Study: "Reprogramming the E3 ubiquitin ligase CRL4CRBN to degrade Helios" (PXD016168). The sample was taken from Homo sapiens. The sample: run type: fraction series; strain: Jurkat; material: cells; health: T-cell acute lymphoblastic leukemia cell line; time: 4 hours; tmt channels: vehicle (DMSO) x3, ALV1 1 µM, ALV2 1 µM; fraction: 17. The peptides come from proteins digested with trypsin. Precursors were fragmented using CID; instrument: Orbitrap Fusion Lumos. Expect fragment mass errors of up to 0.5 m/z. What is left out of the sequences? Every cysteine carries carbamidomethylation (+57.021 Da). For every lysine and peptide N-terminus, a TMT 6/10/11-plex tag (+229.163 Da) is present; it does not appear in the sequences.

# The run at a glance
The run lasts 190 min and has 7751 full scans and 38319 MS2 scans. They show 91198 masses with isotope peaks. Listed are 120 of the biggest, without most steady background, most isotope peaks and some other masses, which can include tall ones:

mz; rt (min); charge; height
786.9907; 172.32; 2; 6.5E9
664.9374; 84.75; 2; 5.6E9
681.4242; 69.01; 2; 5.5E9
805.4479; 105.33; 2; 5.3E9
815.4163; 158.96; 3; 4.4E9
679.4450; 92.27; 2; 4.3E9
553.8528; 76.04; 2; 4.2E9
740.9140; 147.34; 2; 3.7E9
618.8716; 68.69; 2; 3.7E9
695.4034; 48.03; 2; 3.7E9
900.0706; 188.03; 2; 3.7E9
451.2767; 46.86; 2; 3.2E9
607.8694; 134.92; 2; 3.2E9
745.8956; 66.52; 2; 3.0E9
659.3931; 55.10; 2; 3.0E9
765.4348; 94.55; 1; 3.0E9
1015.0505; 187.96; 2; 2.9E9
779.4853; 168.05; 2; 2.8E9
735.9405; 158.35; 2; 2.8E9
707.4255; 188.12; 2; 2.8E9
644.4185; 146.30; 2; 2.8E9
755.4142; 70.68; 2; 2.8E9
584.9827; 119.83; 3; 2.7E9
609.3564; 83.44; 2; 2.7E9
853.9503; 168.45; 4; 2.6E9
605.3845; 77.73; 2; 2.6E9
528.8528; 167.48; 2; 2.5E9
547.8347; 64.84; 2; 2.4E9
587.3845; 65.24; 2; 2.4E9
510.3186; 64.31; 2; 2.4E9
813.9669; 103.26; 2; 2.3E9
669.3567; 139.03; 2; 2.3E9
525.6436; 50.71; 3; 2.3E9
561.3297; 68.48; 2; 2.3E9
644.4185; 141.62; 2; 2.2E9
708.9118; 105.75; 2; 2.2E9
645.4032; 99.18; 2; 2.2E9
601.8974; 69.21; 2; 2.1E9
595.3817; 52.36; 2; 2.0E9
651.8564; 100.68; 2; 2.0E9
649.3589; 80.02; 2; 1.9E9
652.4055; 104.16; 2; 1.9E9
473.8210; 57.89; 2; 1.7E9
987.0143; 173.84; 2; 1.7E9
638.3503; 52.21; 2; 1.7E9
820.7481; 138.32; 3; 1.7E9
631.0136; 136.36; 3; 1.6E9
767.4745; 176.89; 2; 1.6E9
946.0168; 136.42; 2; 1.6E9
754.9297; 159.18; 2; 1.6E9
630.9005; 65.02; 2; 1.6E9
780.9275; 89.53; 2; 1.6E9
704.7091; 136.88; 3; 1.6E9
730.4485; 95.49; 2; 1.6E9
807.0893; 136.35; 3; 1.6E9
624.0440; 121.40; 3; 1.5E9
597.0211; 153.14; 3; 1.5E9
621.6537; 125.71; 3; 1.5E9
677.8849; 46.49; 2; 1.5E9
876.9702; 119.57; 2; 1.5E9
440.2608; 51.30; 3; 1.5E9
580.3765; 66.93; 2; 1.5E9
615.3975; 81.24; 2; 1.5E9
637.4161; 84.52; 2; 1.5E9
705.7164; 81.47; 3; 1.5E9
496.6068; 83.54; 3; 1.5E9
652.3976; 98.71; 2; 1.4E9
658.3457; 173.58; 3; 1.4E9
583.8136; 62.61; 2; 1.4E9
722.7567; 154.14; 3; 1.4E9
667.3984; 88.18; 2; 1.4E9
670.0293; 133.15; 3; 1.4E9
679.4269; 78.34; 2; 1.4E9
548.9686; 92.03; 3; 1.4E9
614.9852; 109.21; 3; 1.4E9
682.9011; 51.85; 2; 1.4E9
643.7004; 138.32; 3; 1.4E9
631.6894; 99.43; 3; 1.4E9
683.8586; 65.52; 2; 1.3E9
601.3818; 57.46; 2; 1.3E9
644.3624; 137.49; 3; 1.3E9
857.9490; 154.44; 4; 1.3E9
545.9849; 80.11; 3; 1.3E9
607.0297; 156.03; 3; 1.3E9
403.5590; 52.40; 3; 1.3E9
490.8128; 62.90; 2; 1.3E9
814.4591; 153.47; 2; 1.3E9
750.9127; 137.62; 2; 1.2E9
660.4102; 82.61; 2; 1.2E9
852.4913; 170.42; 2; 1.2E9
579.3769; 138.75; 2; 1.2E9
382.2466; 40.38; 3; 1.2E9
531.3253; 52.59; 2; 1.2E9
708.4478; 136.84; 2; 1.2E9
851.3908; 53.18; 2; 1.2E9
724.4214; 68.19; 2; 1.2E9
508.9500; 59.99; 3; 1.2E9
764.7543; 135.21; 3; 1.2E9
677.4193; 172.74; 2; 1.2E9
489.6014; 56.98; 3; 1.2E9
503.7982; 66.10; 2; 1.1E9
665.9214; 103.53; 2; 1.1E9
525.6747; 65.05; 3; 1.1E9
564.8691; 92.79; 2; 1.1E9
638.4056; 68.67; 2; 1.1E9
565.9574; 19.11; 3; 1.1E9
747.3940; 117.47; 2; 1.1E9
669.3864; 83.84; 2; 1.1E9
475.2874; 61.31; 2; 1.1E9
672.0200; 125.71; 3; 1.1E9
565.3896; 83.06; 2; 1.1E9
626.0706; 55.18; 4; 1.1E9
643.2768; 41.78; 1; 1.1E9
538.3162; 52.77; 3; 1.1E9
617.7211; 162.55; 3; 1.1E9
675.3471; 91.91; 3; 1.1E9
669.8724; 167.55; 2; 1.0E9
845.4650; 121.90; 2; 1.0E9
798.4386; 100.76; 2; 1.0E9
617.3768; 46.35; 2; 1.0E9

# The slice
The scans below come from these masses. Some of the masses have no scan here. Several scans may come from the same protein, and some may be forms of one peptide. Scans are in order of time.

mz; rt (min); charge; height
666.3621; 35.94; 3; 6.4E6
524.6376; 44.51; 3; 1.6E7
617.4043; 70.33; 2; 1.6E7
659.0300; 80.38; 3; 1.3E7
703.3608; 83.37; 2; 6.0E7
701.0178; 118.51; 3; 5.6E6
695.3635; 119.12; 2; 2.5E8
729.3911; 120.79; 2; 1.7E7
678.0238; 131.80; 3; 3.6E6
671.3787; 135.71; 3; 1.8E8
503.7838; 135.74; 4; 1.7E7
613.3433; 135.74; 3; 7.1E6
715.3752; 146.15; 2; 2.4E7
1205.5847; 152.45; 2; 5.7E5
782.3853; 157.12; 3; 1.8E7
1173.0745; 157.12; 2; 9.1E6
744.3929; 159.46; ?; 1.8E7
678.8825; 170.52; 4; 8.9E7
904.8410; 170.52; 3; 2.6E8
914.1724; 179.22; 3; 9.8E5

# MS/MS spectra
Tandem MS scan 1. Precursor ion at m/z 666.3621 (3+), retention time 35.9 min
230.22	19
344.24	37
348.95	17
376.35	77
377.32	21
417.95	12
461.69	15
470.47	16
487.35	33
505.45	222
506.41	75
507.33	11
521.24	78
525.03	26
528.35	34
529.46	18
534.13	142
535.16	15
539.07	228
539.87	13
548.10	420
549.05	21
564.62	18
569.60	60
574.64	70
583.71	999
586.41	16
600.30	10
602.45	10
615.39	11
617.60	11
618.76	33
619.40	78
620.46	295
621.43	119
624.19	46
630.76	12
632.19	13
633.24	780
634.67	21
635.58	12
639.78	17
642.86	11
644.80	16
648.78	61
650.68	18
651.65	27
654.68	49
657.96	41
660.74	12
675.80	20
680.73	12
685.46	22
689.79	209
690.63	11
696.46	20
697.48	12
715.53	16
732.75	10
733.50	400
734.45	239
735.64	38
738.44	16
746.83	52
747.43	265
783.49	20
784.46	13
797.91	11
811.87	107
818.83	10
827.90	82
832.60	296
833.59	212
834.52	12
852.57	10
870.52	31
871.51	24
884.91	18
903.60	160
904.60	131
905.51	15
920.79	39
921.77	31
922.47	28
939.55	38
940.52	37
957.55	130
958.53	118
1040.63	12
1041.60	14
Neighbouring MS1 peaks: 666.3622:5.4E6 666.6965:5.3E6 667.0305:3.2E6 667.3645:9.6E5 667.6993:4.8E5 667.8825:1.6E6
Proposed peptide: NPSPASSSHAVLDEK
How sure: very strong
Could also be: none close
From: Zinc finger and BTB domain-containing protein 21 (ZBTB21, Q9ULJ3)
What each peak is:
ion	m/z
b1	344.24
y1	376.35
y1+i	377.32
y2-H2O	487.35
y2	505.45
y2+i	506.41
b3	528.35
b9-H2O²⁺	539.07
b9²⁺	548.10
b10²⁺	583.71
y3	620.46
y3+i	621.43
b11²⁺	633.24
y10²⁺	651.65
b12²⁺	689.79
y4	733.50
y4+i	734.45
b14²⁺	811.87
y14²⁺	827.90
y5	832.60
b7	870.52
y6	903.60
b8-H2O	939.55
b8	957.55

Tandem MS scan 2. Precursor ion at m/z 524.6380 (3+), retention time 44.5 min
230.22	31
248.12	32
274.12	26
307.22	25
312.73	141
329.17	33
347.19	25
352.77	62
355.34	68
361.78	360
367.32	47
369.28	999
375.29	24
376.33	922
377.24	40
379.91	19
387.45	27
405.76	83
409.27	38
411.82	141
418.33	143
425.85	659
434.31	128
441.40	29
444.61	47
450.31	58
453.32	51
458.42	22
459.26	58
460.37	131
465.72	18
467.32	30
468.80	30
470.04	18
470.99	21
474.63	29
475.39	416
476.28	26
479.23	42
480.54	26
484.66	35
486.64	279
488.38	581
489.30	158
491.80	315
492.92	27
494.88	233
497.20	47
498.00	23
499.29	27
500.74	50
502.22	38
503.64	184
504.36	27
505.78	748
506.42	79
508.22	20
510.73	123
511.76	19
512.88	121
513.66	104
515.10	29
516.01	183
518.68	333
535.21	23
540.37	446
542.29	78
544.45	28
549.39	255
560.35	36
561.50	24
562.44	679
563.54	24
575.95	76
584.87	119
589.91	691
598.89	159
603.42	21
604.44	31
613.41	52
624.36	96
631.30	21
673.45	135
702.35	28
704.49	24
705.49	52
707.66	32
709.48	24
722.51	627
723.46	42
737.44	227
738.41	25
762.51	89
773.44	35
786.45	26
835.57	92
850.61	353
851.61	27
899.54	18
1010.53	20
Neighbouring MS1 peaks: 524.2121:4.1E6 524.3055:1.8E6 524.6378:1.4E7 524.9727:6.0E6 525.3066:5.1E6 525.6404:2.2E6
Proposed peptide: HQELLCSVK
How sure: very strong
Could also be: none close
From: Zinc finger and BTB domain-containing protein 21 (ZBTB21, Q9ULJ3)
What each peak is:
ion	m/z
b3²⁺	312.73
y4²⁺	361.78
b1	367.32
b4²⁺	369.28
y1	376.33
y1+i	377.24
y5²⁺	418.33
b5²⁺	425.85
a2	467.32
y2	475.39
y2+i	476.28
b6²⁺	505.78
parent-H2O³⁺	518.68
b7-H2O²⁺	540.37
y3-H2O	544.45
b7²⁺	549.39
y3	562.44
y3+i	563.54
b8-H2O²⁺	589.91
b8²⁺	598.89
y8²⁺	603.42
b3	624.36
y4	722.51
y4+i	723.46
b4	737.44
b4+i	738.41
y5	835.57
b5	850.61
b5+i	851.61
b6	1010.53

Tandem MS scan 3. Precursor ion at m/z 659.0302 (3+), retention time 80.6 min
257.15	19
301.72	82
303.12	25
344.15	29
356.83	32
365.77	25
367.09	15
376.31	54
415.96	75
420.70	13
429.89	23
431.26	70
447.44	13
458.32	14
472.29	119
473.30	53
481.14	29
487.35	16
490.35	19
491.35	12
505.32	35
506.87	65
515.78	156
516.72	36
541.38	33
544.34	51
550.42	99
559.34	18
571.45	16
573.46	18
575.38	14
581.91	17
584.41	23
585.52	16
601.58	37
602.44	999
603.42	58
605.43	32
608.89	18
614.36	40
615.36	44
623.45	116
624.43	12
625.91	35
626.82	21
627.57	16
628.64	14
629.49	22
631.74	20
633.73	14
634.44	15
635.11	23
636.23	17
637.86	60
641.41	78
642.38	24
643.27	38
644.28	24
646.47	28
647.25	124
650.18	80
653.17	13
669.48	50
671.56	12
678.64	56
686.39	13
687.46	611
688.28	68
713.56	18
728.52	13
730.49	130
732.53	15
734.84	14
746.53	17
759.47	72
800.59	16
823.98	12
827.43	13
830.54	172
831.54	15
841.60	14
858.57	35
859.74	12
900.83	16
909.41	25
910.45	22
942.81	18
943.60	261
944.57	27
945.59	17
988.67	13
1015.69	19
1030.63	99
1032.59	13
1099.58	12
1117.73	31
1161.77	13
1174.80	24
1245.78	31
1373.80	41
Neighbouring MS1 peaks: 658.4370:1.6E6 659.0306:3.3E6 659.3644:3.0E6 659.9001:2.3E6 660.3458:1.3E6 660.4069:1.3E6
Proposed peptide: SEELAALSSQQPEK
How sure: very strong
Could also be: none close
From: NGFI-A-binding protein 1 (NAB1, Q13506)
What each peak is:
ion	m/z
y3²⁺	301.72
y4²⁺	365.77
y1	376.31
y5²⁺	429.89
b7²⁺	472.29
y2	505.32
b8-H2O²⁺	506.87
b8²⁺	515.78
b9-H2O²⁺	550.42
y3-H2O	584.41
y3	602.44
y3+i	603.42
b10-H2O²⁺	614.36
b10²⁺	623.45
b11²⁺	687.46
y4	730.49
b5	759.47
b6	830.54
b6+i	831.54
y5	858.57
y5+i	859.74
b7	943.60
b7+i	944.57
b8	1030.63
b9	1117.73
b10	1245.78
b11	1373.80

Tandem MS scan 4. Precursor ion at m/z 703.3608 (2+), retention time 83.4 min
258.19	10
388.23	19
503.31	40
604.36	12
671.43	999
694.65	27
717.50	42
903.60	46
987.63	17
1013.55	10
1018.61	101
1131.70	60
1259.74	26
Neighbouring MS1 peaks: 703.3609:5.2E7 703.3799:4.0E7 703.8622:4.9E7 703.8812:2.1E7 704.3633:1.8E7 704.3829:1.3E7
Proposed peptide: YYAVNFPM[Oxidation]R
How sure: strong
Could also be: none close
From: Histone deacetylase 2 (HDAC2, Q92769)
What each peak is:
ion	m/z
parent-H2O²⁺	694.65
b6	987.63
y8	1013.55

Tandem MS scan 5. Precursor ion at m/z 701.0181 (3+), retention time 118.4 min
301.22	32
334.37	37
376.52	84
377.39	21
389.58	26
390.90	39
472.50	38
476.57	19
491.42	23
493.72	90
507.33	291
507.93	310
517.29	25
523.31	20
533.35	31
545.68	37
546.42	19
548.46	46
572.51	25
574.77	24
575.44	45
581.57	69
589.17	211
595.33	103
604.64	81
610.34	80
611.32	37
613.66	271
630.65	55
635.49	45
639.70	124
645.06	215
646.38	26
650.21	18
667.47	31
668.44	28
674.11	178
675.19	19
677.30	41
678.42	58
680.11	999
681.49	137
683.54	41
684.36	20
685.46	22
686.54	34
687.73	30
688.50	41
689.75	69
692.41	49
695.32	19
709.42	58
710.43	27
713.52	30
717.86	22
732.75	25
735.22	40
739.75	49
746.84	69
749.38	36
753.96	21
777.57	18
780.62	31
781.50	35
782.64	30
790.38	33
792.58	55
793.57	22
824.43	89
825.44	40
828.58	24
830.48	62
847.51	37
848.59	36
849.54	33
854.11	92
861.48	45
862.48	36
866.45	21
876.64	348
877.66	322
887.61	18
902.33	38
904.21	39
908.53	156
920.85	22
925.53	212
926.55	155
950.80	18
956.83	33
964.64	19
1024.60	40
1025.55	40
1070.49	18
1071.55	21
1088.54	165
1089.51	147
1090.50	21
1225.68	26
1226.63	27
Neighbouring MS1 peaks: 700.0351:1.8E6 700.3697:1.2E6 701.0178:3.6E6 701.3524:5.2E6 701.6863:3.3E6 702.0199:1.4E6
Proposed peptide: VFGFPVHYTDVSNM[Oxidation]SR
How sure: very strong
Could also be: none close
From: DNA (cytosine-5)-methyltransferase 3A (DNMT3A, Q9Y6K1)
What each peak is:
ion	m/z
b7²⁺	507.33
y4	523.31
b3	533.35
b8²⁺	589.17
y5	610.34
y5+i	611.32
y10²⁺	613.66
b9²⁺	639.70
y6-NH3	692.41
y6	709.42
y6+i	710.43
b5	777.57
y7	824.43
y7+i	825.44
b6	876.64
y8-NH3	908.53
y8	925.53
y8+i	926.55
y9	1088.54
y10	1225.68

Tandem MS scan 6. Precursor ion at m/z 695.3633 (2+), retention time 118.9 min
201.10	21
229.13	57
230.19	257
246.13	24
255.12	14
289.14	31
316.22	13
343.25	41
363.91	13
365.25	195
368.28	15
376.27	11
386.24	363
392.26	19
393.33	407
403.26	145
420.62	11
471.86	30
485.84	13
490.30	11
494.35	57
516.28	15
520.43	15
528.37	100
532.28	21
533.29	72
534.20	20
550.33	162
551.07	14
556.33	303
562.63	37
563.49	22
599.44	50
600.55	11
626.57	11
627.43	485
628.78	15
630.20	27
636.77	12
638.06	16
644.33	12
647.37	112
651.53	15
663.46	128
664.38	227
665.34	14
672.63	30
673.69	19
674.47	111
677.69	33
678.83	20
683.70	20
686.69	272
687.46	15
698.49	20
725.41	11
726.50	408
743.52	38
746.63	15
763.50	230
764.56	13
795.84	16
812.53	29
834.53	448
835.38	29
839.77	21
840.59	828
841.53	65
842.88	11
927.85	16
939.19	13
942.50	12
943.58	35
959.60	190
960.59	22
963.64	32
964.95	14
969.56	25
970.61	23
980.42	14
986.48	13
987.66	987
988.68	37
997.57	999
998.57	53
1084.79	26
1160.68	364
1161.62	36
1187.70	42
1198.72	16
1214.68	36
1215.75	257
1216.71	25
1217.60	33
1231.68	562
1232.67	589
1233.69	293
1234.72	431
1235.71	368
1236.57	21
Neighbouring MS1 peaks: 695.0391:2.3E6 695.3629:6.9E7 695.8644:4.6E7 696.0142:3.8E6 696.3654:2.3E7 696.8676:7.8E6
Proposed peptide: YYAVNFPMR
How sure: very strong
Could also be: none close
From: Histone deacetylase 2 (HDAC2, Q92769)
What each peak is:
ion	m/z
y2-NH3	289.14
a1	365.25
y3-NH3	386.24
b1	393.33
y3	403.26
a2	528.37
y4-NH3	533.29
y4-NH3+i	534.20
y4	550.33
b2	556.33
a3	599.44
b3	627.43
y5-NH3	647.37
y5	664.38
y5+i	665.34
parent-H2O²⁺	686.69
b4	726.50
y6	763.50
y6+i	764.56
a5	812.53
y7	834.53
y7+i	835.38
b5	840.59
b5+i	841.53
a6	959.60
b6-H2O	969.56
b6	987.66
b6+i	988.68
y8	997.57
y8+i	998.57
b7	1084.79
a8	1187.70
b8	1215.75
b8+i	1216.71

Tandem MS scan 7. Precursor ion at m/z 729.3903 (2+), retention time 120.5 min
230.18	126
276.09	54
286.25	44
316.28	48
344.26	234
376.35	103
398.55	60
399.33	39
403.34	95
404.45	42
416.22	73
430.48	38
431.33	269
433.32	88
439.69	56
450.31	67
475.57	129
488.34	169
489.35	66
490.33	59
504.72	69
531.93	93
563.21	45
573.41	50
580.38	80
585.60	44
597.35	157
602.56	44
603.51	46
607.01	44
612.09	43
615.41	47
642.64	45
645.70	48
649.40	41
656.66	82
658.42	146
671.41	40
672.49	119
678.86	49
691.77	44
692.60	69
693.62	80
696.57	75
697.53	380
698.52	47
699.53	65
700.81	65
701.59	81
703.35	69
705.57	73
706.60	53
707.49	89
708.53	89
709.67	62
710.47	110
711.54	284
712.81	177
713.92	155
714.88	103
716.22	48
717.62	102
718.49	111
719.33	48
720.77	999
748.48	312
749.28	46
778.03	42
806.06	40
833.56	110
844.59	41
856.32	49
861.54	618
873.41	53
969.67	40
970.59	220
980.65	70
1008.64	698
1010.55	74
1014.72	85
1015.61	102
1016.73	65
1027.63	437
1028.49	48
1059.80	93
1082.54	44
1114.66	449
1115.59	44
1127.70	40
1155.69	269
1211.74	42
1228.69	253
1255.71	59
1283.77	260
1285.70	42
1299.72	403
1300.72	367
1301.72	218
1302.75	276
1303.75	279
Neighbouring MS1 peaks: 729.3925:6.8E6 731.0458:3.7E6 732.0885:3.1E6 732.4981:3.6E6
Proposed peptide: NSGPYLFFQR
How sure: very strong
Could also be: none close
From: PAX3- and PAX7-binding protein 1 (PAXBP1, Q9Y5B6)
What each peak is:
ion	m/z
y2-NH3	286.25
a1	316.28
b1	344.26
a2	403.34
b2	431.33
y3-NH3	433.32
y3	450.31
b3	488.34
b3+i	489.35
y4-NH3	580.38
y4	597.35
y5	710.47
parent-H2O²⁺	720.77
b5	748.48
b5+i	749.28
a6	833.56
b6-NH3	844.59
b6	861.54
y7	970.59
a7	980.65
b7	1008.64
y8-NH3	1010.55
y8	1027.63
y8+i	1028.49
y9	1114.66
y9+i	1115.59
a8	1127.70
b8	1155.69
a9	1255.71
b9	1283.77

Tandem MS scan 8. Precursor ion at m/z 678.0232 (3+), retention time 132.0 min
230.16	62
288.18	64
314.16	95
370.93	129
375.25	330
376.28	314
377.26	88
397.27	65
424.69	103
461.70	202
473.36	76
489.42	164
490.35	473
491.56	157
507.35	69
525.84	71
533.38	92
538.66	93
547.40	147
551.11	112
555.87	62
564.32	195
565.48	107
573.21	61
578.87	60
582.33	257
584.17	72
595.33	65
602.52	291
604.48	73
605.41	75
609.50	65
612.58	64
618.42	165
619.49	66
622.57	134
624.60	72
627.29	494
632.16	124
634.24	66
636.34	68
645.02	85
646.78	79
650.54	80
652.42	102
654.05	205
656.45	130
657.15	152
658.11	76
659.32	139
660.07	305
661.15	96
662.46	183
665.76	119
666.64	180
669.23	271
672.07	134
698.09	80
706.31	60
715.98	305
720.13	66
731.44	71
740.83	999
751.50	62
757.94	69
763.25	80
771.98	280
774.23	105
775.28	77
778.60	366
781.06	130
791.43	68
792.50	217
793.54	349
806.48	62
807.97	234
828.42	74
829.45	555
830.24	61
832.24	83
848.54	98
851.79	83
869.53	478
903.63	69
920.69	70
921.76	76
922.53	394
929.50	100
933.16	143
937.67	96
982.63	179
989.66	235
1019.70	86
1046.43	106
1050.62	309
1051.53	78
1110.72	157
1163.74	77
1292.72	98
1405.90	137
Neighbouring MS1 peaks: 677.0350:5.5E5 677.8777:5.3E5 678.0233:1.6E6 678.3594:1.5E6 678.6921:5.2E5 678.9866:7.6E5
Proposed peptide: FSSELEQIELHN[Deamidated]SIR
How sure: very strong
Could also be: none close
From: Translation machinery-associated protein 16 (TMA16, Q96EY4)
What each peak is:
ion	m/z
y2	288.18
y6²⁺ or y9³⁺	370.93
y3	375.25
y4-NH3	473.36
y4	490.35
b7²⁺	525.84
b3-H2O	533.38
y9²⁺	555.87
b8²⁺	582.33
y5	627.29
a4	652.42
b4-H2O	662.46
parent-H2O³⁺	672.07
b11²⁺	771.98
b5	793.54
y14²⁺	828.42
b12²⁺	829.45
y7	869.53
b14-H2O²⁺	920.69
b6	922.53
b14²⁺	929.50
y8	982.63
b7	1050.62
b7+i	1051.53
y9	1110.72
b8	1163.74
b9	1292.72
b10	1405.90

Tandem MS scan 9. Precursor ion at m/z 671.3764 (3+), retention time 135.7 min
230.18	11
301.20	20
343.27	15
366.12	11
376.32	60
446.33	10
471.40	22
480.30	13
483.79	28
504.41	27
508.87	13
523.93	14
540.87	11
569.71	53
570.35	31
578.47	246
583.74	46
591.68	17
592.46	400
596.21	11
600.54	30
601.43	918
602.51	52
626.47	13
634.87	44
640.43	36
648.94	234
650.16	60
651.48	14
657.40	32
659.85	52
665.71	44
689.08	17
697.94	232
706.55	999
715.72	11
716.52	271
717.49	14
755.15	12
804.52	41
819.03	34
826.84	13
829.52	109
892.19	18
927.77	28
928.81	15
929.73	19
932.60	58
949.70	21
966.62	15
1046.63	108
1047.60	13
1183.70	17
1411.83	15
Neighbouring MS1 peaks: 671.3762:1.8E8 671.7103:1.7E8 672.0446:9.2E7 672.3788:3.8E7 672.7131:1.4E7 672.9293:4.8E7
Proposed peptide: LQWFQNHLDPQK
How sure: very strong
Could also be: none close
From: Translation machinery-associated protein 16 (TMA16, Q96EY4)
What each peak is:
ion	m/z
y3²⁺	301.20
b1	343.27
y1	376.32
b2	471.40
y6²⁺	483.79
y2	504.41
b7²⁺	592.46
y3	601.43
y3+i	602.51
b8²⁺	648.94
b3	657.40
parent-H2O³⁺	665.71
b9²⁺	706.55
y4	716.52
y4+i	717.49
b4	804.52
b11²⁺	819.03
y5	829.52
b5	932.60
y6	966.62
b6	1046.63
b6+i	1047.60
b7	1183.70

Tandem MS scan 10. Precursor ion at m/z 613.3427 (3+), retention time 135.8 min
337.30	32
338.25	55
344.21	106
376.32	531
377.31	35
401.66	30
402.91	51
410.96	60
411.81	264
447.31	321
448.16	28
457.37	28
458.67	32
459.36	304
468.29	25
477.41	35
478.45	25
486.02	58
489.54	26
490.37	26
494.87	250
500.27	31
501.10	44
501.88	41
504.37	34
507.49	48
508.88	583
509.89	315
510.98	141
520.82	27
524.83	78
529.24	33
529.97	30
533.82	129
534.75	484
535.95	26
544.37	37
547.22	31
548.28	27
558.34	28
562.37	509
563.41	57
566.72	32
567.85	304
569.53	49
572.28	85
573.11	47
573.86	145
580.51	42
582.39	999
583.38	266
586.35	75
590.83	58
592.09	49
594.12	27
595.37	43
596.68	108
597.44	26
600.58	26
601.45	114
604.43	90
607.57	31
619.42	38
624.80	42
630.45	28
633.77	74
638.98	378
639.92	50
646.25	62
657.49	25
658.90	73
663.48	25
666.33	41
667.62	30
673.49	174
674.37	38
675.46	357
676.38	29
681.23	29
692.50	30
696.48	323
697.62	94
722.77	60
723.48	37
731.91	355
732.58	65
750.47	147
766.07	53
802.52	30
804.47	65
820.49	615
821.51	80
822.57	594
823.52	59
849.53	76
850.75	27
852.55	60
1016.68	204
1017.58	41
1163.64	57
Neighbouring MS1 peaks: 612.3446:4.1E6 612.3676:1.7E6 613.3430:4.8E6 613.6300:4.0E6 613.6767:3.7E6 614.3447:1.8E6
Proposed peptide: FLESNPVM[Oxidation]IDAK
How sure: very strong
Could also be: none close
From: DNA (cytosine-5)-methyltransferase 3A (DNMT3A, Q9Y6K1)
What each peak is:
ion	m/z
y1	376.32
y5²⁺	411.81
y2	447.31
y2+i	448.16
b6²⁺	459.36
b7²⁺	508.88
y3-H2O	544.37
y3	562.37
y3+i	563.41
b8²⁺	582.39
b3-H2O or y9-H2O²⁺	601.45
b3	619.42
b9²⁺	638.98
y4-H2O	657.49
y4	675.46
y4+i	676.38
b10²⁺	696.48
y5-H2O	804.47
b5	820.49
b5+i	821.51
y5	822.57
y5+i	823.52
b7	1016.68
b7+i	1017.58
b8	1163.64

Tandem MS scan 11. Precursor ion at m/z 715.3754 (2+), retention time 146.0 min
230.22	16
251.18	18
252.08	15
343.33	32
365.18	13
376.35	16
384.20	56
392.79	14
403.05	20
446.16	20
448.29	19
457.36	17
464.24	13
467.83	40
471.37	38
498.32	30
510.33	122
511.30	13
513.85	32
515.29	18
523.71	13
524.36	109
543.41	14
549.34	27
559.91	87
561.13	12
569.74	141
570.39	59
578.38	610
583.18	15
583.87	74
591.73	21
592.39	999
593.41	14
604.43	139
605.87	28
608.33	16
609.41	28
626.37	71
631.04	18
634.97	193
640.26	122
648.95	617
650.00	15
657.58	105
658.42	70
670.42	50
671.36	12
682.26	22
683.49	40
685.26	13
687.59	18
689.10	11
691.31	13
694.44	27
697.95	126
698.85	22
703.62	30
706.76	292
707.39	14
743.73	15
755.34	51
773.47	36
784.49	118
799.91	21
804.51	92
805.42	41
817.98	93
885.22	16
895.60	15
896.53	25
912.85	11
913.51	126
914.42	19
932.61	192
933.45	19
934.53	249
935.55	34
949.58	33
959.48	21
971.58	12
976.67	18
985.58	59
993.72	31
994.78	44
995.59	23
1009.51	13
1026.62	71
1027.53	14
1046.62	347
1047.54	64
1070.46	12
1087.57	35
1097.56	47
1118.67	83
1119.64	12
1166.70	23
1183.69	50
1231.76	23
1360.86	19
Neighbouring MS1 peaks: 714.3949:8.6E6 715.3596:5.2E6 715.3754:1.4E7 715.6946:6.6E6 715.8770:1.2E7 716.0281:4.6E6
Compared with scan 9, the neutral mass is about 582.37 Da lighter. The peaks in common include that scan's b2, b3, b4, b5, b6, b7, b7²⁺ and b8²⁺. Moved by the same mass: that scan's y6 to 384.20 (y3 here).
Proposed peptide: LQWFQNHLD
How sure: very strong
Could also be: none close
From: Translation machinery-associated protein 16 (TMA16, Q96EY4)
What each peak is:
ion	m/z
b1	343.33
y3	384.20
b2	471.37
y4	498.32
b7²⁺	592.39
y5-NH3	609.41
y5	626.37
b8²⁺	648.95
b3	657.58
parent-H2O²⁺	706.76
y6-H2O	755.34
y6	773.47
b4	804.51
b4+i	805.42
b5	932.61
b5+i	933.45
y7	959.48
b6	1046.62
b6+i	1047.54
y8	1087.57
b7-NH3	1166.70
b7	1183.69

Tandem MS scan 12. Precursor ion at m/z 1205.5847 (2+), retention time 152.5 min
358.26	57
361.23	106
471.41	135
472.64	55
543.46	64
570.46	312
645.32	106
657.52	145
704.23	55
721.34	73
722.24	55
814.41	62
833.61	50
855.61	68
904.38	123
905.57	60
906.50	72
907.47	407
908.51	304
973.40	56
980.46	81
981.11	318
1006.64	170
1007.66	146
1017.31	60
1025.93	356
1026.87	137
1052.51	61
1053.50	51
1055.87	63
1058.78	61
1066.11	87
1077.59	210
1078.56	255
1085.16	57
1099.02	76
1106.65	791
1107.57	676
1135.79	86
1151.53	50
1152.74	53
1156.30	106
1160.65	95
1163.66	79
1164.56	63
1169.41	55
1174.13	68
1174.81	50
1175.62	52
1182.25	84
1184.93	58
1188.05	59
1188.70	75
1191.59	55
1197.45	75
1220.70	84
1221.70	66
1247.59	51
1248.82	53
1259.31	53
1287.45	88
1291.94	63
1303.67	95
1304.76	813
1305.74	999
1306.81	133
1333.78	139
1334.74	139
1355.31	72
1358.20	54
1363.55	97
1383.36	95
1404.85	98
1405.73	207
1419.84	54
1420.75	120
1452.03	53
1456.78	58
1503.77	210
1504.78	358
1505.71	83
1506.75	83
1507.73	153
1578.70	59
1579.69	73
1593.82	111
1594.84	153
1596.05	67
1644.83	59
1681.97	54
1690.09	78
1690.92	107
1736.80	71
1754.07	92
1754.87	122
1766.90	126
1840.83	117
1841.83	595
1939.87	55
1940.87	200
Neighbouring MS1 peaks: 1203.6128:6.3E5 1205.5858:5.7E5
Proposed peptide: QLVSCSSDGGIAVWNMDVSR
How sure: very strong
Could also be: none close
From: WD repeat and FYVE domain-containing protein 1 (WDFY1, Q8IWB7)
What each peak is:
ion	m/z
b1	358.26
y3	361.23
b2	471.41
b3	570.46
b4	657.52
y6	721.34
y7	907.47
y7+i	908.51
y8	1006.64
y9	1077.59
a8	1078.56
b8	1106.65
b8+i	1107.57
b9	1163.66
b9+i	1164.56
b10	1220.70
b10+i	1221.70
y11	1247.59
y12	1304.76
a11	1305.74
b11	1333.78
b11+i	1334.74
b12	1404.85
y13	1419.84
b13	1503.77
y14	1506.75
y15	1593.82
b14	1690.09
y16-NH3	1736.80
y17	1840.83
y18	1939.87

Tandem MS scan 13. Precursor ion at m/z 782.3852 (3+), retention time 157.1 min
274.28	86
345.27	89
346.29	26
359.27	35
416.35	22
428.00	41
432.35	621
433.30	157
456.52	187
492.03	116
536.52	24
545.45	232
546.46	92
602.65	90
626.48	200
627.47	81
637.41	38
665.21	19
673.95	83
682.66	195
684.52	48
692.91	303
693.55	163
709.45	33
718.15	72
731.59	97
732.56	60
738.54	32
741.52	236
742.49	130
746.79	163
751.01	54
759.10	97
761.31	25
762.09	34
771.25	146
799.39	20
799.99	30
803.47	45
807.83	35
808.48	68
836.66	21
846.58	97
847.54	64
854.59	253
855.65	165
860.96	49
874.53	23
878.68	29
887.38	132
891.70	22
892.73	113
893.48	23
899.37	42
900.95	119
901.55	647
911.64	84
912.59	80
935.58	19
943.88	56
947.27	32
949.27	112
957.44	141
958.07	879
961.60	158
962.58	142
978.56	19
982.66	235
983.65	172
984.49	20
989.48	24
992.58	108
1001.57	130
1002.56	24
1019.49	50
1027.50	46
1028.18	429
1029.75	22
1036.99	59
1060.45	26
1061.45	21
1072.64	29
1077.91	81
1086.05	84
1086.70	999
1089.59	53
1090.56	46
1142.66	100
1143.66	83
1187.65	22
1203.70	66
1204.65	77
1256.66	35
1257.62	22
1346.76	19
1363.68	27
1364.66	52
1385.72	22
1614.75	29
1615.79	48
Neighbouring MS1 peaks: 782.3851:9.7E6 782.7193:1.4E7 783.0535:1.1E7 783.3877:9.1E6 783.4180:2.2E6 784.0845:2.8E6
Proposed peptide: EGPIDLGACNQDDWISAVR
How sure: very strong
Could also be: none close
From: Ubiquitin carboxyl-terminal hydrolase isozyme L5 (UCHL5, Q9Y5K5)
What each peak is:
ion	m/z
y2	274.28
y3	345.27
b1	359.27
b2	416.35
y4	432.35
y4+i	433.30
b7²⁺	456.52
b8²⁺	492.03
y5	545.45
y5+i	546.46
y10²⁺	602.65
b4	626.48
b4+i	627.47
y11²⁺	682.66
b11²⁺	692.91
y12²⁺	718.15
y6	731.59
y6+i	732.56
b5	741.52
b5+i	742.49
y13²⁺	746.79
b6-H2O	836.66
y7	846.58
y7+i	847.54
b6	854.59
b6+i	855.65
b14²⁺	900.95
b7	911.64
y8	961.60
b8	982.66
b8+i	983.65
y9-NH3	1072.64
b18²⁺	1086.05
y9	1089.59
y9+i	1090.56
b9	1142.66
b9+i	1143.66
y10	1203.70
b10	1256.66
b10+i	1257.62
y11	1363.68
b13	1614.75

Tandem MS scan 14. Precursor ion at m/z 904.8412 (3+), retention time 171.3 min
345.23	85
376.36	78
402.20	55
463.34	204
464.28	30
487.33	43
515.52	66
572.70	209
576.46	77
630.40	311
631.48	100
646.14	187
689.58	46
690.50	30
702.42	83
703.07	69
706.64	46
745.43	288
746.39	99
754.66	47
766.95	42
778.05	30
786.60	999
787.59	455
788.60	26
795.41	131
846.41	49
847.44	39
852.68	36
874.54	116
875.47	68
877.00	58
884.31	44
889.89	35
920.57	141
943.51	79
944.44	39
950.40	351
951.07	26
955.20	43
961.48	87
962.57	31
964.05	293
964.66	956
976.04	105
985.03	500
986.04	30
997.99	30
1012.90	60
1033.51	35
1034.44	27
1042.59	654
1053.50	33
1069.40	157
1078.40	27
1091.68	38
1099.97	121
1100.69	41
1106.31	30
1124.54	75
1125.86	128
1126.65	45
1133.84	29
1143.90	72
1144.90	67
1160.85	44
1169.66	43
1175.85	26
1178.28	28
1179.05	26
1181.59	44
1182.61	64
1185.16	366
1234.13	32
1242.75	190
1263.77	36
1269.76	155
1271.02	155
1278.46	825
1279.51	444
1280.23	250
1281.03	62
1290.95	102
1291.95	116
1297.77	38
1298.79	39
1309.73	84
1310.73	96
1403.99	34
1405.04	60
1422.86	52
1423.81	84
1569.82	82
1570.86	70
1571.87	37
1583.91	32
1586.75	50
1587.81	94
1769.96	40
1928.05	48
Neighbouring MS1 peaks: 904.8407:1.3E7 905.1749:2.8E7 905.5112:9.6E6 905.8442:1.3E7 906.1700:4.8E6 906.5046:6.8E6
Proposed peptide: DGIDDESYGQIFKPIISK
How sure: very strong
Could also be: none close
From: Histone deacetylase 2 (HDAC2, Q92769)
What each peak is:
ion	m/z
b1	345.23
y1	376.36
b2	402.20
y2	463.34
y2+i	464.28
a3	487.33
b3	515.52
y6²⁺	572.70
y3	576.46
b4	630.40
b4+i	631.48
y7²⁺	646.14
y4	689.58
b5	745.43
b5+i	746.39
y5	786.60
y5+i	787.59
y10²⁺	795.41
b6	874.54
b6+i	875.47
b7-H2O	943.51
b7-H2O+i	944.44
b7	961.48
b7+i	962.57
b13²⁺	964.05
y13-H2O²⁺ or y13-NH3²⁺	976.04
y13²⁺	985.03
y14²⁺	1042.59
b15²⁺	1069.40
y15²⁺	1099.97
b8	1124.54
b16²⁺ or y6-H2O	1125.86
y6	1143.90
b9	1181.59
y7	1290.95
b10	1309.73
y8	1403.99
b11	1422.86
b12	1569.82
b12+i	1570.86

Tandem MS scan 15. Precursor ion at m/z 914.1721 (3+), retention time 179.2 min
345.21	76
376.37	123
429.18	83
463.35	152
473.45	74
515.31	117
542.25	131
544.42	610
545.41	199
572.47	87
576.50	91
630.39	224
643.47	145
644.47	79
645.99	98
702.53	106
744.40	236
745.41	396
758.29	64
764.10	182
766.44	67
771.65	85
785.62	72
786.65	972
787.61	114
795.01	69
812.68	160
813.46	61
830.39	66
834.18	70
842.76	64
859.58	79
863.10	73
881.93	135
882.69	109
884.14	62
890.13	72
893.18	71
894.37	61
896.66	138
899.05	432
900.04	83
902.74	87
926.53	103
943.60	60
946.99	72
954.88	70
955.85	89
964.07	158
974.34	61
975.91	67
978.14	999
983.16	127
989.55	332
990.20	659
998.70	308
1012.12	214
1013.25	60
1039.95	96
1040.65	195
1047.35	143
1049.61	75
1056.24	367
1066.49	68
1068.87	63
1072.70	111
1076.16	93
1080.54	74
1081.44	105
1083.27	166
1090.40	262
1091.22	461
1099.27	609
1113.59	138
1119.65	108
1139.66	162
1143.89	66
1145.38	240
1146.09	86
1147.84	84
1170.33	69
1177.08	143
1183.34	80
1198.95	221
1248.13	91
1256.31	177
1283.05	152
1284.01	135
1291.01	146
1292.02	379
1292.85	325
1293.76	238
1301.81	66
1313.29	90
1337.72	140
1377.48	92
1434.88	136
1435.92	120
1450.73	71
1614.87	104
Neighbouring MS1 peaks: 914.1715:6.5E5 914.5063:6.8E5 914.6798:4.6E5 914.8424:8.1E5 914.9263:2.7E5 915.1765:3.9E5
Compared with scan 14, this peptide measures about 27.99 Da heavier. The peaks in common include scan 14's y2, y3, y5, y6, y6²⁺, y7, y7²⁺ and y10²⁺. Moved by the same mass, divided by the ion's charge: scan 14's b7 to 989.55, b10 to 1337.72, b11 to 1450.73, b13²⁺ to 978.14, b15²⁺ to 1083.27.
Proposed peptide: DGIDDES[Formyl]YGQIFKPIISK
How sure: strong
Could also be: none close
From: Histone deacetylase 2 (HDAC2, Q92769)
What each peak is:
ion	m/z
b1	345.21
y1	376.37
y2	463.35
b3	515.31
y6²⁺	572.47
y3	576.50
b4	630.39
y7²⁺	645.99
y8²⁺	702.53
b5	745.41
y9²⁺	766.44
y5	786.65
y5+i	787.61
y10²⁺	795.01
b13²⁺	978.14
b7	989.55
y13²⁺	998.70
y14-H2O²⁺	1047.35
y14²⁺	1056.24
b15²⁺	1083.27
y15²⁺	1113.59
b16²⁺	1139.66
y6	1143.89
y16²⁺	1170.33
b17²⁺	1183.34
y17²⁺	1198.95
y7	1291.01
b10	1337.72
b11	1450.73

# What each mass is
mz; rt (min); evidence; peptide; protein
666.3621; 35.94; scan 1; NPSPASSSHAVLDEK; ZBTB21
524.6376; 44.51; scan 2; HQELLCSVK; ZBTB21
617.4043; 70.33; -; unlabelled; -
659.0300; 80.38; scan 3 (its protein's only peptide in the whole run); SEELAALSSQQPEK; NAB1 (rests on one peptide)
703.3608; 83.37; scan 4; YYAVNFPM[Oxidation]R; HDAC2
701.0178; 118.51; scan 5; VFGFPVHYTDVSNM[Oxidation]SR; DNMT3A
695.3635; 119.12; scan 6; YYAVNFPMR; HDAC2
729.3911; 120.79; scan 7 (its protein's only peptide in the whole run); NSGPYLFFQR; PAXBP1 (rests on one peptide)
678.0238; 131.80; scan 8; FSSELEQIELHN[Deamidated]SIR; TMA16
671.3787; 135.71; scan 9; LQWFQNHLDPQK; TMA16
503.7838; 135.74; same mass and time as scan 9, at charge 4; LQWFQNHLDPQK; TMA16
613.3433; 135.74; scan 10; FLESNPVM[Oxidation]IDAK; DNMT3A
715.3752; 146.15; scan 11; LQWFQNHLD; TMA16
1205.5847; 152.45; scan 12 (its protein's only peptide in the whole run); QLVSCSSDGGIAVWNMDVSR; WDFY1 (rests on one peptide)
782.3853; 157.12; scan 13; EGPIDLGACNQDDWISAVR; UCHL5
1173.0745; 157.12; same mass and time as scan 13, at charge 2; EGPIDLGACNQDDWISAVR; UCHL5
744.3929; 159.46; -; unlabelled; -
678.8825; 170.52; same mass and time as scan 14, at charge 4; DGIDDESYGQIFKPIISK; HDAC2
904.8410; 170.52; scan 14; DGIDDESYGQIFKPIISK; HDAC2
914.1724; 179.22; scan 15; DGIDDES[Formyl]YGQIFKPIISK; HDAC2

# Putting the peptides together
- Scans 1 and 2: 2 peptides of Zinc finger and BTB domain-containing protein 21 (ZBTB21, Q9ULJ3). These scans cover residues 603-617 and 927-935 of its 1066 residues.
- Scans 4, 6, 14 and 15: 2 peptides of Histone deacetylase 2 (HDAC2, Q92769). These scans cover residues 222-248 of its 488 residues.
- Scans 5 and 10: 2 peptides of DNA (cytosine-5)-methyltransferase 3A (DNMT3A, Q9Y6K1). These scans cover residues 772-783 and 867-882 of its 912 residues.
- Scans 8, 9 and 11: 3 peptides of Translation machinery-associated protein 16 (TMA16, Q96EY4). These scans cover residues 55-66 and 85-99 of its 203 residues.